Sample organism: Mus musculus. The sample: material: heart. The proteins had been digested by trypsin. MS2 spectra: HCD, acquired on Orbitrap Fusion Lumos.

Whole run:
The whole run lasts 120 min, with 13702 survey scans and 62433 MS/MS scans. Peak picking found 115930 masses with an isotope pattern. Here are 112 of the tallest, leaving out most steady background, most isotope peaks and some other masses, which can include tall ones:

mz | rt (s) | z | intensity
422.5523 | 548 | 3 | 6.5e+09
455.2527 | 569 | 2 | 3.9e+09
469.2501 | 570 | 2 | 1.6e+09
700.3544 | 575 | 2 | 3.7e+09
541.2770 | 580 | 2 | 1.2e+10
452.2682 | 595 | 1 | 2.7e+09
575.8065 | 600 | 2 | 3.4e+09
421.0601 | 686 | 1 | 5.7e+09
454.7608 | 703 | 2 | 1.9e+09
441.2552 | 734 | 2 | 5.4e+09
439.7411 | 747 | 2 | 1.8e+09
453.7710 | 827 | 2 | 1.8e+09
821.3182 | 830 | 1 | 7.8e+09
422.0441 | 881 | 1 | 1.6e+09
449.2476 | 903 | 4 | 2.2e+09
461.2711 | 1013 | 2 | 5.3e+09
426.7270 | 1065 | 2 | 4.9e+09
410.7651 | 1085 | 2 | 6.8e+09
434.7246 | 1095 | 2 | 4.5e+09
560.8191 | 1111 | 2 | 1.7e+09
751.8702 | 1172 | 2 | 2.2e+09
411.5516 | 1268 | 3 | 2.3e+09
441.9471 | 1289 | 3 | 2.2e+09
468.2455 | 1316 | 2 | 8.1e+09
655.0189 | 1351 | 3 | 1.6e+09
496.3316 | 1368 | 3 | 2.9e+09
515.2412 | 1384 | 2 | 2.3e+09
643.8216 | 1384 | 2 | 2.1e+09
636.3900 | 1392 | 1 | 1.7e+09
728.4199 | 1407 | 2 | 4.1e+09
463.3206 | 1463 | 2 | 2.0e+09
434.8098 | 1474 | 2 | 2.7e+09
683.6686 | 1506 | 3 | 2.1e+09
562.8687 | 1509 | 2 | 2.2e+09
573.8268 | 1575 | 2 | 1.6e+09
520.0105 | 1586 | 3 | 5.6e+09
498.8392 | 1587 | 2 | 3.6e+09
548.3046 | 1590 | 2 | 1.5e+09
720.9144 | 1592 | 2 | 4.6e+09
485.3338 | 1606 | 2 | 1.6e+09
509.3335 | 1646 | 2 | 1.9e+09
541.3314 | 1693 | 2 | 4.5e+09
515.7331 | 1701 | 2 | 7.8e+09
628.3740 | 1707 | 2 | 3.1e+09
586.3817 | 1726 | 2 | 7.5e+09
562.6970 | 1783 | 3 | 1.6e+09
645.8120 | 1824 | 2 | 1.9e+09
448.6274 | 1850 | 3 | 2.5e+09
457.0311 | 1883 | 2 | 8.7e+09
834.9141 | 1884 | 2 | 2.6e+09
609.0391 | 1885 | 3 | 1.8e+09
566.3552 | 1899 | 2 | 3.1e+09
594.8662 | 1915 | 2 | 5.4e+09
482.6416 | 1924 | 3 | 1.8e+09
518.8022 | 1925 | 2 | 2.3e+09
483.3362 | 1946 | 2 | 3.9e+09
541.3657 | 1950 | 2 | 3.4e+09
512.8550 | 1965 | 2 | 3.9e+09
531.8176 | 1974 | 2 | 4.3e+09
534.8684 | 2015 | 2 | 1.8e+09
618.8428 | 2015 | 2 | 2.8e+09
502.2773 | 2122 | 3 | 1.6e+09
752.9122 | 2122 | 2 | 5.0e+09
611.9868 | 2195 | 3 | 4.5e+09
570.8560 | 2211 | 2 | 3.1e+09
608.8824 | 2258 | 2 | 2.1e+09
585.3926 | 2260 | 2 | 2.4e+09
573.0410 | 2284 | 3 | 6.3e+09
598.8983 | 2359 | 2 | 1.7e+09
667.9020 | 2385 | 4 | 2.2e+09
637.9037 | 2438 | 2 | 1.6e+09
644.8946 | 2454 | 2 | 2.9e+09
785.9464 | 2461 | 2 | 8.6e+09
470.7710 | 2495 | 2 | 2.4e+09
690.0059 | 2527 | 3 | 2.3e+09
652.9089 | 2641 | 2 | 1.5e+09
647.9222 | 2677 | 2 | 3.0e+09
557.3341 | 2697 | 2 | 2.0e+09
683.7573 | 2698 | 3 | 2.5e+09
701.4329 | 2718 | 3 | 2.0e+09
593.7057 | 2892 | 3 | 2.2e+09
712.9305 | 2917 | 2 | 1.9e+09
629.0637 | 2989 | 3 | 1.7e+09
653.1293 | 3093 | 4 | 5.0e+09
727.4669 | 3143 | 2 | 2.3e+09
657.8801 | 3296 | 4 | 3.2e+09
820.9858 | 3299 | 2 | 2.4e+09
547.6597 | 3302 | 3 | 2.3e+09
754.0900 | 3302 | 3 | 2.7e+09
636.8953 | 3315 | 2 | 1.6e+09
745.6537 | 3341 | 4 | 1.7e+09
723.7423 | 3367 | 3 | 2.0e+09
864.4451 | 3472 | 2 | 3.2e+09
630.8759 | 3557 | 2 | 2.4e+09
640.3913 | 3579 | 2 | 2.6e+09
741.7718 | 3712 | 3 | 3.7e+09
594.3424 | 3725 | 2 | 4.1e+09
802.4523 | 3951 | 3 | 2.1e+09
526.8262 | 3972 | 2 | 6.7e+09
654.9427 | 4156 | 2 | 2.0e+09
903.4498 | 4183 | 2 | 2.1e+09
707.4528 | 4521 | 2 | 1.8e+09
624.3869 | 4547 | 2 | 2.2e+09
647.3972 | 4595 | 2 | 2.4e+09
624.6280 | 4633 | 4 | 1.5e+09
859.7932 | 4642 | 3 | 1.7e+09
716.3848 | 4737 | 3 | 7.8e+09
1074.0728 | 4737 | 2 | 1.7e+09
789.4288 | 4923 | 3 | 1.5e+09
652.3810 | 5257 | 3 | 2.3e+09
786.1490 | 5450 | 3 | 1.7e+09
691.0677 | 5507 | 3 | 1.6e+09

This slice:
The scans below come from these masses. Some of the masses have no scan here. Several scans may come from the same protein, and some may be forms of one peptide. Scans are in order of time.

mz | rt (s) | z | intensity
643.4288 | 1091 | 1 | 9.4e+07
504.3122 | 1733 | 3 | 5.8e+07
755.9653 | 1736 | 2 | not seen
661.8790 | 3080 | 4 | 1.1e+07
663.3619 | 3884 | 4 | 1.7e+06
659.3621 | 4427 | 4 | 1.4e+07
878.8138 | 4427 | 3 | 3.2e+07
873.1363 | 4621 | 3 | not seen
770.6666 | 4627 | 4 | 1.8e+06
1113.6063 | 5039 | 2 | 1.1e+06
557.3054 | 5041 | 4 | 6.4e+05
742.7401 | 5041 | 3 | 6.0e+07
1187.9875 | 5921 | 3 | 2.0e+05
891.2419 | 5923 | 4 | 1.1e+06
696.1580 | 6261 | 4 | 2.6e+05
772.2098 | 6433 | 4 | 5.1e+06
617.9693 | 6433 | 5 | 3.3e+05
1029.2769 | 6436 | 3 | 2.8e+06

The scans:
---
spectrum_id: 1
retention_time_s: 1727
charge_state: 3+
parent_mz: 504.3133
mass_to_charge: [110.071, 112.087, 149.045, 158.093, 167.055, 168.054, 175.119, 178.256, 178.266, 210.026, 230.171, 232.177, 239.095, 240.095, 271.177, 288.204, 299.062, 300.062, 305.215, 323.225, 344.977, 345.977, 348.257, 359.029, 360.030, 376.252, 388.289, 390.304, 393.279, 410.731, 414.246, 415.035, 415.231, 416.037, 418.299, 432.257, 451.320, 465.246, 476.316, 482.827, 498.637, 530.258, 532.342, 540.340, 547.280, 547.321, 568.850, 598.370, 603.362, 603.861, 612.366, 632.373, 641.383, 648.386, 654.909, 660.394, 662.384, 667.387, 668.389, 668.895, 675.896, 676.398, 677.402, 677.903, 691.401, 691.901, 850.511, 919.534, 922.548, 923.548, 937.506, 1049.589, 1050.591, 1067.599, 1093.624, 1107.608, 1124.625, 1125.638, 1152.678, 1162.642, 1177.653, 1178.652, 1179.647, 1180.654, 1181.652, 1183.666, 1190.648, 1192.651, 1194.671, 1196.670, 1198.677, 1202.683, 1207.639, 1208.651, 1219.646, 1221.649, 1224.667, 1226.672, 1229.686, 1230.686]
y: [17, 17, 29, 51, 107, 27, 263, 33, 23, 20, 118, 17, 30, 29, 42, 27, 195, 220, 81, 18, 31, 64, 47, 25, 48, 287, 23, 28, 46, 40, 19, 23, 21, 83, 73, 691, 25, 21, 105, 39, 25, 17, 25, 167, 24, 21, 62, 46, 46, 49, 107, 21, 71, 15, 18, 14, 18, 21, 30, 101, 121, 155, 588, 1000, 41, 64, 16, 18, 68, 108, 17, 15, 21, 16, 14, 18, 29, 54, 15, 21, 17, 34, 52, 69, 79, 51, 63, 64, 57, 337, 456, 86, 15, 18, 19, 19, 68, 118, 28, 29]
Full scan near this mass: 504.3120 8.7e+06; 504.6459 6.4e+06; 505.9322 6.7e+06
Ranking:
  [TMTpro]-LNK[TMTpro]DGSLR | confident
Protein: Basement membrane-specific heparan sulfate proteoglycan core protein (Hspg2, Q05793)
Marked peaks: immonium R-NH3 112.09, y1-NH3 158.09, y1 175.12, y2-NH3 271.18, y2 288.20, whole tag 305.22, a1 390.30, y4-H2O 414.25, y4-NH3 415.23, b1 418.30, y4 432.26, b3++ 482.83, precursor-NH3+++ 498.64, y5-NH3 530.26, b2 532.34, b4++ 540.34, y5 547.28, y7++ 547.32, b5++ 568.85, b6-H2O++ 603.36, b6-H2O++ M+1 603.86, b6++ 612.37, b7-NH3++ 660.39, int NK[TMTpro]D 662.38, y7 1093.62

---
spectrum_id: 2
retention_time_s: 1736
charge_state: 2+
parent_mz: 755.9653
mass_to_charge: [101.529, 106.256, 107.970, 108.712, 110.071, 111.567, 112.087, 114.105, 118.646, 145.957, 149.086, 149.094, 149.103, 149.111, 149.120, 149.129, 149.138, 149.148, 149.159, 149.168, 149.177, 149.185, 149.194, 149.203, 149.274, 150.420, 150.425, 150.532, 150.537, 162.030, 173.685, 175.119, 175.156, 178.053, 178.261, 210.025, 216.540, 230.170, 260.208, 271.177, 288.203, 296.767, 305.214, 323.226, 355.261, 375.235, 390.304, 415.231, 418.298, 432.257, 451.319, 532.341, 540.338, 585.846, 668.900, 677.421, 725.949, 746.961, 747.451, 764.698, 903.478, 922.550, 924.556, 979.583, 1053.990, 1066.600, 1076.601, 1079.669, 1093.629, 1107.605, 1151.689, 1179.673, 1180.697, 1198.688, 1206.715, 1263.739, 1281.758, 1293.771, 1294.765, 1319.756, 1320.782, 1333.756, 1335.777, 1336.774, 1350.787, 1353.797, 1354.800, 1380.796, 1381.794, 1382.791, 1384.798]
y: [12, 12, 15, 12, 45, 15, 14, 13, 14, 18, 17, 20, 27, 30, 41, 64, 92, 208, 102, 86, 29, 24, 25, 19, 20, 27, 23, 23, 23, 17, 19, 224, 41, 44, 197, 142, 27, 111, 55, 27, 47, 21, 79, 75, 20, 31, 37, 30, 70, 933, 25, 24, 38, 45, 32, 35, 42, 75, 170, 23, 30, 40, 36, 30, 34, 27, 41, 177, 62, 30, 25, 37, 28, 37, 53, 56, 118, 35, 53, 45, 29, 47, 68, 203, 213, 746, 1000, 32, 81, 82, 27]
Same neutral mass as scan 1, at another charge and at about the same time. Shared peaks include that scan's b1, b2, b4++, y1, y2, y4 and y7.
Ranking:
  [TMTpro]-LNK[TMTpro]DGSLR | confident
Protein: Basement membrane-specific heparan sulfate proteoglycan core protein (Hspg2, Q05793)
Marked peaks: immonium R-NH3 112.09, y1 175.12, y2-NH3 271.18, y2 288.20, whole tag 305.21, y3 375.24, a1 390.30, y4-NH3 415.23, b1 418.30, y4 432.26, b2 532.34, b4++ 540.34, precursor-H2O++ 746.96, precursor-NH3++ 747.45, y6 979.58, y7-NH3 1076.60, b4 1079.67, y7 1093.63

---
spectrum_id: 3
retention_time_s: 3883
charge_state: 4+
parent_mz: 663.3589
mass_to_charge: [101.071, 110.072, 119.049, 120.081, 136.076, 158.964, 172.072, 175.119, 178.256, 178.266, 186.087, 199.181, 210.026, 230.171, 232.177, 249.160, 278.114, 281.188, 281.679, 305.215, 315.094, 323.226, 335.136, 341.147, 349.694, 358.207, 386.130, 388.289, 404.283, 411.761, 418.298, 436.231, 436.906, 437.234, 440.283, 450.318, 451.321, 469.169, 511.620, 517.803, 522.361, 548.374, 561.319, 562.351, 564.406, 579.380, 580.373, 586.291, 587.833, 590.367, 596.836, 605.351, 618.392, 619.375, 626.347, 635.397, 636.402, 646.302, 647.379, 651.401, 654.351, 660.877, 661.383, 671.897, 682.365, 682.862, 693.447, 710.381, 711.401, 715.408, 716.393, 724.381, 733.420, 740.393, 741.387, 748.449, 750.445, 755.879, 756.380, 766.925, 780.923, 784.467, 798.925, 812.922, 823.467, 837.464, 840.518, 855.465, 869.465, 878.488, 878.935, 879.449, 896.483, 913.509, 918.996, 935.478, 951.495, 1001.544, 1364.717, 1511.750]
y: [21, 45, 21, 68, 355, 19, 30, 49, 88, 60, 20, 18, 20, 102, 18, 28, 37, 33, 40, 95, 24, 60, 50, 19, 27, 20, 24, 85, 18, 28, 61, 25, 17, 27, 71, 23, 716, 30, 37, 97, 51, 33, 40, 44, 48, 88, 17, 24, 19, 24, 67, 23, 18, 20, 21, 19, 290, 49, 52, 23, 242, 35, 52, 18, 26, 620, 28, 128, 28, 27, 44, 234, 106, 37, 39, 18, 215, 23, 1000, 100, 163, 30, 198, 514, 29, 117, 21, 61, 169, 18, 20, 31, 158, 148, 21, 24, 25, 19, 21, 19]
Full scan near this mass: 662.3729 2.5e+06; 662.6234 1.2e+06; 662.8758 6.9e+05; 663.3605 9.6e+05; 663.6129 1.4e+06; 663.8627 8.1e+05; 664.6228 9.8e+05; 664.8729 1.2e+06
Ranking:
  [TMTpro]-ITFRPDSADGM[Oxidation]LLYNGQK[TMTpro] | confident
Protein: Basement membrane-specific heparan sulfate proteoglycan core protein (Hspg2, Q05793)
Marked peaks: immonium Q 101.07, immonium F 120.08, immonium Y 136.08, int NG 172.07, int GQ 186.09, int YN 278.11, y2-NH3++ 281.68, whole tag 305.22, int YNG 335.14, b4++ 411.76, b1 418.30, y1 451.32, b6++ 517.80, b7++ 561.32, y2-NH3 562.35, y2 579.38, b8-H2O++ 587.83, b8++ 596.84, y3-H2O 618.39, y3-NH3 619.38, y3 636.40, b9++ 654.35, b10++ 682.86, y4-NH3 733.42, y4 750.45, b11++ 756.38, b12++ 812.92, b13++ 869.47, y5-NH3 896.48, y5 913.51, b10 1364.72, b11 1511.75

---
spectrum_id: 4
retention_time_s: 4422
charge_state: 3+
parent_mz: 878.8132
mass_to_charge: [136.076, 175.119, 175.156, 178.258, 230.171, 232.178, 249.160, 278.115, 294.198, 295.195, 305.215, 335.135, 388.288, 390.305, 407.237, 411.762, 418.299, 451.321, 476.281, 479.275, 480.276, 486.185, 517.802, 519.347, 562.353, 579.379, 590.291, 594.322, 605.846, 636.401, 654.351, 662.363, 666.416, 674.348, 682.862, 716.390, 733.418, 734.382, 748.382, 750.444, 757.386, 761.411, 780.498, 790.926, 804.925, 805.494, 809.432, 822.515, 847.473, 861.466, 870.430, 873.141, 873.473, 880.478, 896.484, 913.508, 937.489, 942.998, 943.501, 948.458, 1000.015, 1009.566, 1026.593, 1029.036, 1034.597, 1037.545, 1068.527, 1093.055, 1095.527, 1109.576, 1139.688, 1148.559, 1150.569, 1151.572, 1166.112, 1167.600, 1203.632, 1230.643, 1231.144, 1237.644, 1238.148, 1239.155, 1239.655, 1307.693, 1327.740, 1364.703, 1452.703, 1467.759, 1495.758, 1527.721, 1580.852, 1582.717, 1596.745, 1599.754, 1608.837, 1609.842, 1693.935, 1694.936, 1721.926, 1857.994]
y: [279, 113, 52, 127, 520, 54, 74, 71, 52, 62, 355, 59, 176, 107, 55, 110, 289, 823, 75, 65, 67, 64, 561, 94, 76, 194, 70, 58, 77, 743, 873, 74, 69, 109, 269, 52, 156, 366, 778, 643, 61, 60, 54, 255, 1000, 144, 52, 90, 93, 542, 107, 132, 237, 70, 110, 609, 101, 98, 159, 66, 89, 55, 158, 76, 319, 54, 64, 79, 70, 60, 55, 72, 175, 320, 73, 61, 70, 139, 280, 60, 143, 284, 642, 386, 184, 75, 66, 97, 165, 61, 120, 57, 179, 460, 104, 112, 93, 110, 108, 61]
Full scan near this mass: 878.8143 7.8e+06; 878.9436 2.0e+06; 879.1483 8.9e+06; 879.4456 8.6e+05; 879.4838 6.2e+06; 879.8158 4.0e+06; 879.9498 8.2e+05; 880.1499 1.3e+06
Relative to scan 3, this peptide measures about 15.99 Da lighter. The peaks in common include scan 3's b9++, b10, b10++, y1, y2, y3, y4 and y5. Moved by the same mass, divided by the ion's charge: scan 3's b11 to 1495.76, b11++ to 748.38, b12++ to 804.93, b13++ to 861.47.
Ranking:
  [TMTpro]-ITFRPDSADGMLLYNGQK[TMTpro] | confident
Protein: Basement membrane-specific heparan sulfate proteoglycan core protein (Hspg2, Q05793)
Marked peaks: immonium Y 136.08, int YN 278.12, whole tag 305.22, int YNG 335.14, a1 390.31, b4++ 411.76, b1 418.30, y1 451.32, int PDSAD 486.19, b6++ 517.80, b2 519.35, y2-NH3 562.35, y2 579.38, y3 636.40, b9++ 654.35, b3 666.42, b10-NH3++ 674.35, b10++ 682.86, y4-NH3 733.42, b11++ 748.38, y4 750.44, b12++ 804.93, b4-NH3 805.49, b4 822.52, b13++ 861.47, precursor-NH3+++ 873.14, precursor-NH3+++ M+1 873.47, y5-NH3 896.48, y5 913.51, b14++ 943.00, b14++ M+1 943.50, b15++ 1000.02, y6-NH3 1009.57, y6 1026.59, b6 1034.60, b9 1307.69, y9 1327.74, b10 1364.70, a11 1467.76, b11 1495.76, a12 1580.85, b12 1608.84, b12 M+1 1609.84, a13 1693.94, a13 M+1 1694.94, b13 1721.93

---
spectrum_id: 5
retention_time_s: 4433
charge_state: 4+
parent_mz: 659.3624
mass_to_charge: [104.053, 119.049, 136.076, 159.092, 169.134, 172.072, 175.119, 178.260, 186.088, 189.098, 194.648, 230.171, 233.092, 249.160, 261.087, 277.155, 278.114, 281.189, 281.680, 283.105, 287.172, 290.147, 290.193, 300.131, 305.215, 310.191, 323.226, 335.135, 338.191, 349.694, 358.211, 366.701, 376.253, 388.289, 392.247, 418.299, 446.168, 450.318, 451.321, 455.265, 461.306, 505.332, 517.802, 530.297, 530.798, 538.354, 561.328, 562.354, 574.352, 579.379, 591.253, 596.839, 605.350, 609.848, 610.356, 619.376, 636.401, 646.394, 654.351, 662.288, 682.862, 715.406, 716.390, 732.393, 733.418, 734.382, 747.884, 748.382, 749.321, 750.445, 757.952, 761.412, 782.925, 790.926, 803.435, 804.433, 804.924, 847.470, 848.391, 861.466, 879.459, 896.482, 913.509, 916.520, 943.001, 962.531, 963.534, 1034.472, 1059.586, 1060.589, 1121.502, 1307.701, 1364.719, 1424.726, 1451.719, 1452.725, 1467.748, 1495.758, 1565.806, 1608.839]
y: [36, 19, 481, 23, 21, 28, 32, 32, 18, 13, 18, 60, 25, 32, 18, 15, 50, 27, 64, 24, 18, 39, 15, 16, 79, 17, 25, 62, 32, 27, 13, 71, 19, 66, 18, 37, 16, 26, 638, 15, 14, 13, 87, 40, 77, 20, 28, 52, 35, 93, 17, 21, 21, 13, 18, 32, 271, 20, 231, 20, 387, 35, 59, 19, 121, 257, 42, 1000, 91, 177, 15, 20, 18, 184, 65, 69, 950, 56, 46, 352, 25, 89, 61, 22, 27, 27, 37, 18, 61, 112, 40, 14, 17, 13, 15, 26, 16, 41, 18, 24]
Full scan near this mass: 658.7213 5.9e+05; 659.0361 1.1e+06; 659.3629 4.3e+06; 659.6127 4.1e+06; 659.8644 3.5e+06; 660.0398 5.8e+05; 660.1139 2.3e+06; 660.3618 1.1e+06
Same neutral mass as scan 4, in a different charge state and at about the same time. Shared peaks include scan 4's b12++, b13++, b14++, y1, y2, y3, y4 and y5.
Ranking:
  [TMTpro]-ITFRPDSADGMLLYNGQK[TMTpro] | confident
Protein: Basement membrane-specific heparan sulfate proteoglycan core protein (Hspg2, Q05793)
Marked peaks: immonium M 104.05, immonium Y 136.08, int NG 172.07, int GQ 186.09, int LY-CO 249.16, int LY 277.16, int YN 278.11, y2-NH3++ 281.68, y2++ 290.19, int NGQ 300.13, whole tag 305.22, y3-NH3++ 310.19, int YNG 335.14, b1 418.30, y1 451.32, b6++ 517.80, y2-NH3 562.35, y2 579.38, b8++ 596.84, y3-NH3 619.38, y3 636.40, b9++ 654.35, b10++ 682.86, y4-NH3 733.42, b11++ 748.38, y4 750.45, b12++ 804.92, b13++ 861.47, y5-NH3 896.48, y5 913.51, b14++ 943.00, b9 1307.70, b10 1364.72, b11 1495.76, b12 1608.84

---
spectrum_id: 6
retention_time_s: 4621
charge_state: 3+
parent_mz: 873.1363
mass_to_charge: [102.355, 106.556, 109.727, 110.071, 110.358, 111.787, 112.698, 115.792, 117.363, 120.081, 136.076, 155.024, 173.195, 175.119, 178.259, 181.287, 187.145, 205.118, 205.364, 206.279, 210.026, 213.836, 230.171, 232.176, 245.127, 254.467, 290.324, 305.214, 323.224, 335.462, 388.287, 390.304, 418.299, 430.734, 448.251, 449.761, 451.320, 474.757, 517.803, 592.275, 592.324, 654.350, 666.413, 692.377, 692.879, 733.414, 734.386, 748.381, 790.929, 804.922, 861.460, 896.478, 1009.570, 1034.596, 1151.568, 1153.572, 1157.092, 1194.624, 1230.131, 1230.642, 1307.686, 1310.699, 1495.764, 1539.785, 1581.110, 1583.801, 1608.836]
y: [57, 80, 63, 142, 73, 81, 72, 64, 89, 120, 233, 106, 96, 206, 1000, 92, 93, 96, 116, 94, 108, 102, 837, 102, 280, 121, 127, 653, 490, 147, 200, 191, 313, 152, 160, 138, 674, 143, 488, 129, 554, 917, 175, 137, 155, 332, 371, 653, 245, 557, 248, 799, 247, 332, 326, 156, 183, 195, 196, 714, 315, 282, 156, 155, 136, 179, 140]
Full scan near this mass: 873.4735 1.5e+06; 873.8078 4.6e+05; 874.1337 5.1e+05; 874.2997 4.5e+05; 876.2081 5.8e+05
Ranking:
  [TMTpro]-ITFRPDSADGMLLYN[Ammonia-loss]GQK[TMTpro] | possible
  [TMTpro]-ITFRPDSADGMLLYNGQ[Ammonia-loss]K[TMTpro] | unlikely
Protein: Basement membrane-specific heparan sulfate proteoglycan core protein (Hspg2, Q05793), if the peptide is right
Marked peaks, taking the likeliest candidate: immonium F 120.08, immonium Y 136.08, whole tag 305.21, a1 390.30, b1 418.30, y1 451.32, b6++ 517.80, b9++ 654.35, b3 666.41, y4 733.41, b11++ 748.38, b12++ 804.92, b13++ 861.46, y5 896.48, y6 1009.57, b6 1034.60, b9 1307.69, y9 1310.70, b11 1495.76, y12 1583.80, b12 1608.84

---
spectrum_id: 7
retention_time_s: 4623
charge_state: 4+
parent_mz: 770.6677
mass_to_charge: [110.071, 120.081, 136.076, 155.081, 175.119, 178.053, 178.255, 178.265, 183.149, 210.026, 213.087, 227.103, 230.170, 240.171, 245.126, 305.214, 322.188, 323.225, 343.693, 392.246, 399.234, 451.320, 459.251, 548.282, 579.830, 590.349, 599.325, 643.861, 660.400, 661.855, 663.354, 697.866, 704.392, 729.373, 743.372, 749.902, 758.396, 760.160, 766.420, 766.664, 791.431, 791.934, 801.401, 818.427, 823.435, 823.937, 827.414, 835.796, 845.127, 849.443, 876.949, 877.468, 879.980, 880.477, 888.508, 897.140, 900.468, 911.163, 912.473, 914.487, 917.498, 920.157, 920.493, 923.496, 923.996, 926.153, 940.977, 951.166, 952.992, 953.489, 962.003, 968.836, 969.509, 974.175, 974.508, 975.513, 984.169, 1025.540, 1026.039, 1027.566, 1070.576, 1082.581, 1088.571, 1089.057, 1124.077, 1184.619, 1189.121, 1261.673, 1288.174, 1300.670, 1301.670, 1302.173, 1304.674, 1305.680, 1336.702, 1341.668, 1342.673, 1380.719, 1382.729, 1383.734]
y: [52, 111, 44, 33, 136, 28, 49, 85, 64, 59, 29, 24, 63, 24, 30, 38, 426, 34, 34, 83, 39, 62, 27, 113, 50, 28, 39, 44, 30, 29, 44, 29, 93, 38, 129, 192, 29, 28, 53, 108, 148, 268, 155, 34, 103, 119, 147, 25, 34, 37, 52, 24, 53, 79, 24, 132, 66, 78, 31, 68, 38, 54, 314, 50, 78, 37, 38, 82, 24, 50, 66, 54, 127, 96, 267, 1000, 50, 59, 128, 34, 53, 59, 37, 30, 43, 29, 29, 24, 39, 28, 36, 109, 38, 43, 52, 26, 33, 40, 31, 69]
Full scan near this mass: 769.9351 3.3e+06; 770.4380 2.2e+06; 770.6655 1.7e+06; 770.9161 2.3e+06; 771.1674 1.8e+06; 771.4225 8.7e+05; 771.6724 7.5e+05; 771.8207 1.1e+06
Ranking:
  [TMTpro]-SPTNLANRQPDFISFGLVGGRPEFR | confident
Protein: Basement membrane-specific heparan sulfate proteoglycan core protein (Hspg2, Q05793)
Marked peaks: immonium F 120.08, y1 175.12, whole tag 305.21, y2 322.19, y5-H2O++ 343.69, b1 392.25, y8++ 459.25, y4 548.28, b8++ 579.83, b3 590.35, b9++ 643.86, b4 704.39, b11++ 749.90, y14++ 791.43, y14++ M+1 791.93, y7-NH3 801.40, y7 818.43, b12++ 823.44, b12++ M+1 823.94, b13++ 879.98, b13++ M+1 880.48, b6 888.51, y8-NH3 900.47, b14-H2O++ 914.49, y8 917.50, b23+++ 920.16, b14++ 923.50, b14++ M+1 924.00, y17-NH3++ 952.99, y17-NH3++ M+1 953.49, b16++ 1025.54, b16++ M+1 1026.04, y10-NH3 1070.58, y12-NH3 1304.67, y12-NH3 M+1 1305.68

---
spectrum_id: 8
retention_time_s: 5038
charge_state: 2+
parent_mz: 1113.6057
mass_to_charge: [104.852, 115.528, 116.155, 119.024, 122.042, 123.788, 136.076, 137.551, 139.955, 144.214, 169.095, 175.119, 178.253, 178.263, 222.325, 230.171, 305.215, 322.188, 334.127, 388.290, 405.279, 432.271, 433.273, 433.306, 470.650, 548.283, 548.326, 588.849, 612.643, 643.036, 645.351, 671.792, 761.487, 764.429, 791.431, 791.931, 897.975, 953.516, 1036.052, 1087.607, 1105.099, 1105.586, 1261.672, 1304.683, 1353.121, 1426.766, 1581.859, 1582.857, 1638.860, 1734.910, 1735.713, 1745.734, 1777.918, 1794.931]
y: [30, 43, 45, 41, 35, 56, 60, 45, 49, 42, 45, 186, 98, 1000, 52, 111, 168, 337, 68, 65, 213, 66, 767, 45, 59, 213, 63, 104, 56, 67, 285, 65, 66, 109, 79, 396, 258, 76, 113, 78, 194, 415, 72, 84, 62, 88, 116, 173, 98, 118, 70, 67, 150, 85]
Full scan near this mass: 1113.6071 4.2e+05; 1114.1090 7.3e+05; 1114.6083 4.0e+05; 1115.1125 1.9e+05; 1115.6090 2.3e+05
Compared with scan 7, this peptide measures about 853.44 Da lighter. The peaks in common include scan 7's y1, y2, y4 and y14++.
Ranking:
  [TMTpro]-QPDFISFGLVGGRPEFR | probable
Protein: Basement membrane-specific heparan sulfate proteoglycan core protein (Hspg2, Q05793)
Marked peaks: y1 175.12, whole tag 305.22, y2 322.19, a1 405.28, b1 433.27, y4 548.28, b3 645.35, y14++ 791.43, y10 1087.61, precursor-NH3++ 1105.10, y12-NH3 1304.68, y14 1581.86, y14 M+1 1582.86

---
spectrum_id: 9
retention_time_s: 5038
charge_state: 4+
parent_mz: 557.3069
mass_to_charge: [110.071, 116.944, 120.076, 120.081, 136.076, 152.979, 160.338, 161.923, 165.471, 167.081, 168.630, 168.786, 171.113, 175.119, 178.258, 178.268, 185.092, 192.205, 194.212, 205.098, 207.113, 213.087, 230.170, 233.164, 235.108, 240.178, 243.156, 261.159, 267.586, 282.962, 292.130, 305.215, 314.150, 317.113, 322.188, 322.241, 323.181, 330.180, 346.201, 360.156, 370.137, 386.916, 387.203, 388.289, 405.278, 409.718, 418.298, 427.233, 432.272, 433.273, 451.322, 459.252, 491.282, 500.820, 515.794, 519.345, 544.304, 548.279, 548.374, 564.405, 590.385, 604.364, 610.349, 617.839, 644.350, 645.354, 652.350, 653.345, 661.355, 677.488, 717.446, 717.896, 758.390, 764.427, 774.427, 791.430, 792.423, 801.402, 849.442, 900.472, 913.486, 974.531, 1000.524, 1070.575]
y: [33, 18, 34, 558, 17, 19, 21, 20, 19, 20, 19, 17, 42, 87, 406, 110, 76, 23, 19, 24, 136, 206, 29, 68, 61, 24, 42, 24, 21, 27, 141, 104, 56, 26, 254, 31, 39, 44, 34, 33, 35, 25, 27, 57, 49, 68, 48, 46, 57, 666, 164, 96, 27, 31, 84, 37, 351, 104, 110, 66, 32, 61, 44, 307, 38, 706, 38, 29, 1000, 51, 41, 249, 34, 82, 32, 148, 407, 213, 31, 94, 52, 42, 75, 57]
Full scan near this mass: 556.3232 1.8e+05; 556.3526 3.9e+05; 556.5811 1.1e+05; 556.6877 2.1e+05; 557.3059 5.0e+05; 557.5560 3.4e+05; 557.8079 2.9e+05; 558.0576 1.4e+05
Same neutral mass as scan 8, at another charge and at about the same time. The peaks in common include scan 8's b1, b3, y1, y2, y4 and y14++.
Ranking:
  [TMTpro]-QPDFISFGLVGGRPEFR | confident
Protein: Basement membrane-specific heparan sulfate proteoglycan core protein (Hspg2, Q05793)
Marked peaks: immonium F 120.08, int GL 171.11, y1 175.12, int PD-CO 185.09, int FG 205.10, int SF-CO 207.11, int PD 213.09, int FI-CO 233.16, int SF 235.11, int FI 261.16, int SFG 292.13, whole tag 305.22, y2 322.19, int PDF 360.16, a1 405.28, y7++ 409.72, b1 433.27, y8++ 459.25, y9++ 515.79, y10++ 544.30, y4 548.28, y11++ 617.84, b3 645.35, y12-H2O++ 652.35, y12++ 661.36, y13++ 717.90, a4 764.43, y14++ 791.43, b4 792.42, y7-NH3 801.40, y8-NH3 900.47, b6-H2O 974.53, y10-NH3 1070.58

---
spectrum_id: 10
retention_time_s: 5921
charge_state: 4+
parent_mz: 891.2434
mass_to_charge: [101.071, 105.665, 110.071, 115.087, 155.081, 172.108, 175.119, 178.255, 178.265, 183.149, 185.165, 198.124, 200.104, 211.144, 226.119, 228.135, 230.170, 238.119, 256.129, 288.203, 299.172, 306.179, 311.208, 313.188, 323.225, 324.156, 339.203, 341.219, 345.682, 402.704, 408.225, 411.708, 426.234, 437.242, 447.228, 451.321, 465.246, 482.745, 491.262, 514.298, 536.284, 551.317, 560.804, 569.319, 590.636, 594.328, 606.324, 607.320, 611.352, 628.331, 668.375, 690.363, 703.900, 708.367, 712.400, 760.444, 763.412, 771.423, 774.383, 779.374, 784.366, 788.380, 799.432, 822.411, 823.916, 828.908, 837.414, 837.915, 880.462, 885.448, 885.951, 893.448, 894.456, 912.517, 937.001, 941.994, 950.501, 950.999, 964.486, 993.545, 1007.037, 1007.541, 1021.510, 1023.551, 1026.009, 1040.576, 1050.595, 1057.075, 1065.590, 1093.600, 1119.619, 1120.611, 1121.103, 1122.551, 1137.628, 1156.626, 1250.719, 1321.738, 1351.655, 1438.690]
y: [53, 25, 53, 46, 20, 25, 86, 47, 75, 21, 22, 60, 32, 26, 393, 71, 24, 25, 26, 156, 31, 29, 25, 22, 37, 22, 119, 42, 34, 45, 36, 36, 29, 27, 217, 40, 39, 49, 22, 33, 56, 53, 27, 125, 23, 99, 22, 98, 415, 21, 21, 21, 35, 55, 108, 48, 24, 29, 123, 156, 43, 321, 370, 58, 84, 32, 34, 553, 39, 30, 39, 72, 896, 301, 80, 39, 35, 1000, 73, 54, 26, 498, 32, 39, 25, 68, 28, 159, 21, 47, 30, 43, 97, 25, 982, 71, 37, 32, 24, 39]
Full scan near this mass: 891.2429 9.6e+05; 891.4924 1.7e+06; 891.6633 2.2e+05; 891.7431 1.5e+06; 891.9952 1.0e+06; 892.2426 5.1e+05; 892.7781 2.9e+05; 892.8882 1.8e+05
Ranking:
  [TMTpro]-C[Carbamidomethyl]AATNAAGTTQSHVLLLVQALPQISTPPEIR | confident
Protein: Basement membrane-specific heparan sulfate proteoglycan core protein (Hspg2, Q05793)
Marked peaks: immonium Q 101.07, immonium H 110.07, int QA-CO 172.11, y1 175.12, int LP-CO 183.15, int PQ-CO 198.12, int QA 200.10, int LP 211.14, int PQ 226.12, int VQ 228.14, y2 288.20, int VQA 299.17, y5++ 306.18, int QAL 313.19, int PPE 324.16, int LPQ 339.20, int LVQ 341.22, int PQIS 426.23, int PPEI 437.24, b1 465.25, y4 514.30, b2 536.28, y10-NH3++ 560.80, y10++ 569.32, y5-NH3 594.33, b3 607.32, y5 611.35, b4-H2O 690.36, b4 708.37, y6 712.40, b13-H2O++ 779.37, b13++ 788.38, y7 799.43, b5 822.41, b14-H2O++ 828.91, b14++ 837.92, b15-H2O++ 885.45, b15-NH3++ 885.95, b6 893.45, b15++ 894.46, y8 912.52, b16-H2O++ 941.99, b16++ 951.00, b7 964.49, b17++ 1007.54, b8 1021.51, y9-NH3 1023.55, y9 1040.58, b18++ 1057.08, y10-H2O 1119.62, y10-NH3 1120.61, b19++ 1121.10, b9 1122.55, y10 1137.63, b20++ 1156.63, y11 1250.72, y12 1321.74, b11 1351.66, b12 1438.69

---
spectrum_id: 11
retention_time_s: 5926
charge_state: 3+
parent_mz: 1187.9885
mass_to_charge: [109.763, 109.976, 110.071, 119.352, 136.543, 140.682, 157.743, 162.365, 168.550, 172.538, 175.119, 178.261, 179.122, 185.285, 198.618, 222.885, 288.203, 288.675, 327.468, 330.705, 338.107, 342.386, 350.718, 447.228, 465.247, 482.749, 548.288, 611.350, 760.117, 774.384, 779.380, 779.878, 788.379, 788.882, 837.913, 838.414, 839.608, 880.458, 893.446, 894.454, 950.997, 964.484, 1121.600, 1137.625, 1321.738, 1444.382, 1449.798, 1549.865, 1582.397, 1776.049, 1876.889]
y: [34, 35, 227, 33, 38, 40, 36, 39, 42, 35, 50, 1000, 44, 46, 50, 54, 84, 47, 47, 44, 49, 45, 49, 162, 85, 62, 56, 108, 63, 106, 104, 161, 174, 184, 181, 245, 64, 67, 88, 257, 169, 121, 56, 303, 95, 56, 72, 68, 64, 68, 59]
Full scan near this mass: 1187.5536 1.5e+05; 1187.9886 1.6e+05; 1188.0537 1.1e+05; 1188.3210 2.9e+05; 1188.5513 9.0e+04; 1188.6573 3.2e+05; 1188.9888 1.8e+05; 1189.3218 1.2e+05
Same neutral mass as scan 10, in a different charge state and at about the same time. Recurring here: scan 10's b14++, b15++, b16++, y1, y2, y5, y10 and y12.
Ranking:
  [TMTpro]-C[Carbamidomethyl]AATNAAGTTQSHVLLLVQALPQISTPPEIR | probable
Protein: Basement membrane-specific heparan sulfate proteoglycan core protein (Hspg2, Q05793)
Marked peaks: immonium H 110.07, y1 175.12, y2 288.20, b1 465.25, y5 611.35, b13-H2O++ 779.38, b13-H2O++ M+1 779.88, b13++ 788.38, b13++ M+1 788.88, b14++ 837.91, b14++ M+1 838.41, b6 893.45, b15++ 894.45, b16++ 951.00, b7 964.48, y10 1137.63, y12 1321.74, y13 1449.80

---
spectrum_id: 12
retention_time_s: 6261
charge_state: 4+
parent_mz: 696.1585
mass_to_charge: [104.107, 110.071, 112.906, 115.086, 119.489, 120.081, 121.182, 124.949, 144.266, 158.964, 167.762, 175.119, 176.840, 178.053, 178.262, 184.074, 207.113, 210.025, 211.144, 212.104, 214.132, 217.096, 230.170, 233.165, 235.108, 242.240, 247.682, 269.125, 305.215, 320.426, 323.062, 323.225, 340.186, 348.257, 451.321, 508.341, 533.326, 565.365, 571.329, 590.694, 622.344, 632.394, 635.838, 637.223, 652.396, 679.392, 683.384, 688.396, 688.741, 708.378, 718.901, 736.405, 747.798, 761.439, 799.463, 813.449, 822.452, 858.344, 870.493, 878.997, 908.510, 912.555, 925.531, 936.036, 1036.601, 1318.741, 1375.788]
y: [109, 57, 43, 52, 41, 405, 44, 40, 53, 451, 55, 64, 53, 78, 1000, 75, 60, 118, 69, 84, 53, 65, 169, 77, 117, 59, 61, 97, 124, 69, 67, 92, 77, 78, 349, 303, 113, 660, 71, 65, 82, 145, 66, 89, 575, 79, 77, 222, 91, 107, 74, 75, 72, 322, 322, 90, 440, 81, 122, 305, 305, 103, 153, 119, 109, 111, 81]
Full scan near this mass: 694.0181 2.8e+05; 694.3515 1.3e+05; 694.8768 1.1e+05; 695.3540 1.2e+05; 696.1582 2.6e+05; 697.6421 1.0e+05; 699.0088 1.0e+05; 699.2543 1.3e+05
Ranking:
  LDVEFK[TMTpro]PLEPNGILLFSGGK[TMTpro] | confident
Protein: Basement membrane-specific heparan sulfate proteoglycan core protein (Hspg2, Q05793)
Marked peaks: immonium F 120.08, int FS-CO 207.11, int PL 211.14, int PN 212.10, int FS-H2O 217.10, int FS 235.11, int PNG 269.13, whole tag 305.22, int PLE 340.19, y1 451.32, y2 508.34, y3 565.37, y4 652.40, b9-H2O++ 679.39, b9++ 688.40, y5 799.46, b12-H2O++ 813.45, b12++ 822.45, b13++ 879.00, y6 912.56, b6 1036.60, b9 1375.79

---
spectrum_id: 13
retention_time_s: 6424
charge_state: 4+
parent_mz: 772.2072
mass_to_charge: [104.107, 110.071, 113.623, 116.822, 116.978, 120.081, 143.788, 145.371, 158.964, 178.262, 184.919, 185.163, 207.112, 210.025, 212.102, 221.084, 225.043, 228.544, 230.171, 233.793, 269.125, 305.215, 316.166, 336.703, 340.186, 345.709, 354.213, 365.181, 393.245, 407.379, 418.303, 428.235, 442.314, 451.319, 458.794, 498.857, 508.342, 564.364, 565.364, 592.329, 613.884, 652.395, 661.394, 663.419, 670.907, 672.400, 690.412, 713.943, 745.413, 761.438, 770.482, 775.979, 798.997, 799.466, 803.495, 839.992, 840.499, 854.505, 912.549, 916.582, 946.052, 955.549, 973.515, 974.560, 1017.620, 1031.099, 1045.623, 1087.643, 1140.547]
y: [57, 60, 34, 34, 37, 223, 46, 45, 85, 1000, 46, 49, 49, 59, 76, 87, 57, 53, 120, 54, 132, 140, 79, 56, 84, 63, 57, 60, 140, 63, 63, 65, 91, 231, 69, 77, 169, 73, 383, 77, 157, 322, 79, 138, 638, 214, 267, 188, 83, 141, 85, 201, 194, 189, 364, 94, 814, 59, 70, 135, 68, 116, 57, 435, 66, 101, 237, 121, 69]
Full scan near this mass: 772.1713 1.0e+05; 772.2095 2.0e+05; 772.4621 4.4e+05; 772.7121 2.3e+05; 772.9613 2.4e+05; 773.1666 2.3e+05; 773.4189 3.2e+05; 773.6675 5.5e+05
Relative to scan 12, the neutral mass is about 304.19 Da heavier. Shared peaks include that scan's y1, y2, y3, y4, y5 and y6. Moved by the same mass, divided by the ion's charge: scan 12's b9++ to 840.50, b12++ to 974.56, b13++ to 1031.10.
Ranking:
  [TMTpro]-LDVEFK[TMTpro]PLEPNGILLFSGGK[TMTpro] | confident
Protein: Basement membrane-specific heparan sulfate proteoglycan core protein (Hspg2, Q05793)
Marked peaks: immonium F 120.08, int PN 212.10, int PNG 269.13, whole tag 305.22, int PLE 340.19, b1 418.30, y1 451.32, y2 508.34, y3 565.36, y4 652.40, b6++ 670.91, b4 761.44, b8++ 775.98, y5 799.47, b9++ 840.50, y6 912.55, b11++ 946.05, b12++ 974.56, b13++ 1031.10, b14++ 1087.64

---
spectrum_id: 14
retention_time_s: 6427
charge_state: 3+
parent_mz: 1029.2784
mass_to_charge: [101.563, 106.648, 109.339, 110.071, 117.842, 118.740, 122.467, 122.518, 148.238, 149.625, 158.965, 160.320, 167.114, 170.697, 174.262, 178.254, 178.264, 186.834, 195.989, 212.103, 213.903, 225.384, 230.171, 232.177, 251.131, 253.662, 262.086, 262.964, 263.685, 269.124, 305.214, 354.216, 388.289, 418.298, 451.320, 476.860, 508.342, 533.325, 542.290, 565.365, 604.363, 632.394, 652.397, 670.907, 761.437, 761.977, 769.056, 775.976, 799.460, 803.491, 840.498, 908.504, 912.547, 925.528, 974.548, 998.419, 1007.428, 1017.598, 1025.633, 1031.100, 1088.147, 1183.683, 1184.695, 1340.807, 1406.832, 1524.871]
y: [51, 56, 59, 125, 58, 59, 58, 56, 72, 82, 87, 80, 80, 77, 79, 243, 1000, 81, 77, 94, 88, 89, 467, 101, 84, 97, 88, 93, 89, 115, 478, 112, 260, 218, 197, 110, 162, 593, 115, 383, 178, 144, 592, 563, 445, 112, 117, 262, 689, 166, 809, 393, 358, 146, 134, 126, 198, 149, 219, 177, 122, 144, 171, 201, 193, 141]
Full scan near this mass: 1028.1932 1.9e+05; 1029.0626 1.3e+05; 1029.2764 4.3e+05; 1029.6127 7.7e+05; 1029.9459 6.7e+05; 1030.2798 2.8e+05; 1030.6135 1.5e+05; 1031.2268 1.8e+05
Same neutral mass as scan 13, at another charge and at about the same time. The peaks in common include scan 13's b12++, b13++, y1, y2, y3, y4, y5 and y6.
Ranking:
  [TMTpro]-LDVEFK[TMTpro]PLEPNGILLFSGGK[TMTpro] | confident
Protein: Basement membrane-specific heparan sulfate proteoglycan core protein (Hspg2, Q05793)
Marked peaks: int PN 212.10, int PNG 269.12, whole tag 305.21, b1 418.30, y1 451.32, y2 508.34, b2 533.33, y3 565.37, b3 632.39, y4 652.40, b6++ 670.91, b4 761.44, b8++ 775.98, y5 799.46, b9++ 840.50, b5 908.50, y6 912.55, b12++ 974.55, y7 1025.63, b13++ 1031.10, b6 1340.81, y11 1406.83

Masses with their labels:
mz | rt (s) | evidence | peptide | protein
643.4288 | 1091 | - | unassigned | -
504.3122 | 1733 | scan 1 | [TMTpro]-LNK[TMTpro]DGSLR | Hspg2
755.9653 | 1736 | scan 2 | [TMTpro]-LNK[TMTpro]DGSLR | Hspg2
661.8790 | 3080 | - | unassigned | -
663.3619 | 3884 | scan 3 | [TMTpro]-ITFRPDSADGM[Oxidation]LLYNGQK[TMTpro] | Hspg2
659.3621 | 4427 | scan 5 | [TMTpro]-ITFRPDSADGMLLYNGQK[TMTpro] | Hspg2
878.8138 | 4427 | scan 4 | [TMTpro]-ITFRPDSADGMLLYNGQK[TMTpro] | Hspg2
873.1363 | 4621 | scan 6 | [TMTpro]-ITFRPDSADGMLLYN[Ammonia-loss]GQK[TMTpro] (only a guess) | Hspg2, if the peptide is right
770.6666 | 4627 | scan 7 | [TMTpro]-SPTNLANRQPDFISFGLVGGRPEFR | Hspg2
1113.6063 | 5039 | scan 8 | [TMTpro]-QPDFISFGLVGGRPEFR | Hspg2
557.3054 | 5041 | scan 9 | [TMTpro]-QPDFISFGLVGGRPEFR | Hspg2
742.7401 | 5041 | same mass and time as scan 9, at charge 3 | [TMTpro]-QPDFISFGLVGGRPEFR | Hspg2
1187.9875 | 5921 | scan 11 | [TMTpro]-C[Carbamidomethyl]AATNAAGTTQSHVLLLVQALPQISTPPEIR | Hspg2
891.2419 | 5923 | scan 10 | [TMTpro]-C[Carbamidomethyl]AATNAAGTTQSHVLLLVQALPQISTPPEIR | Hspg2
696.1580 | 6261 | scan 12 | LDVEFK[TMTpro]PLEPNGILLFSGGK[TMTpro] | Hspg2
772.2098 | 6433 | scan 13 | [TMTpro]-LDVEFK[TMTpro]PLEPNGILLFSGGK[TMTpro] | Hspg2
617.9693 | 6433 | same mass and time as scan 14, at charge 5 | [TMTpro]-LDVEFK[TMTpro]PLEPNGILLFSGGK[TMTpro] | Hspg2
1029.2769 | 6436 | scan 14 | [TMTpro]-LDVEFK[TMTpro]PLEPNGILLFSGGK[TMTpro] | Hspg2

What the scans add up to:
- Scans 1, 2, 3, 4, 5, 7, 8, 9, 10, 11, 12, 13 and 14: 6 peptides of Basement membrane-specific heparan sulfate proteoglycan core protein (Hspg2, Q05793). These scans cover residues 2876-2906, 3011-3028, 3030-3054, 3270-3289 and 3338-3345 of its 3707 residues. Scan 6 may belong here too.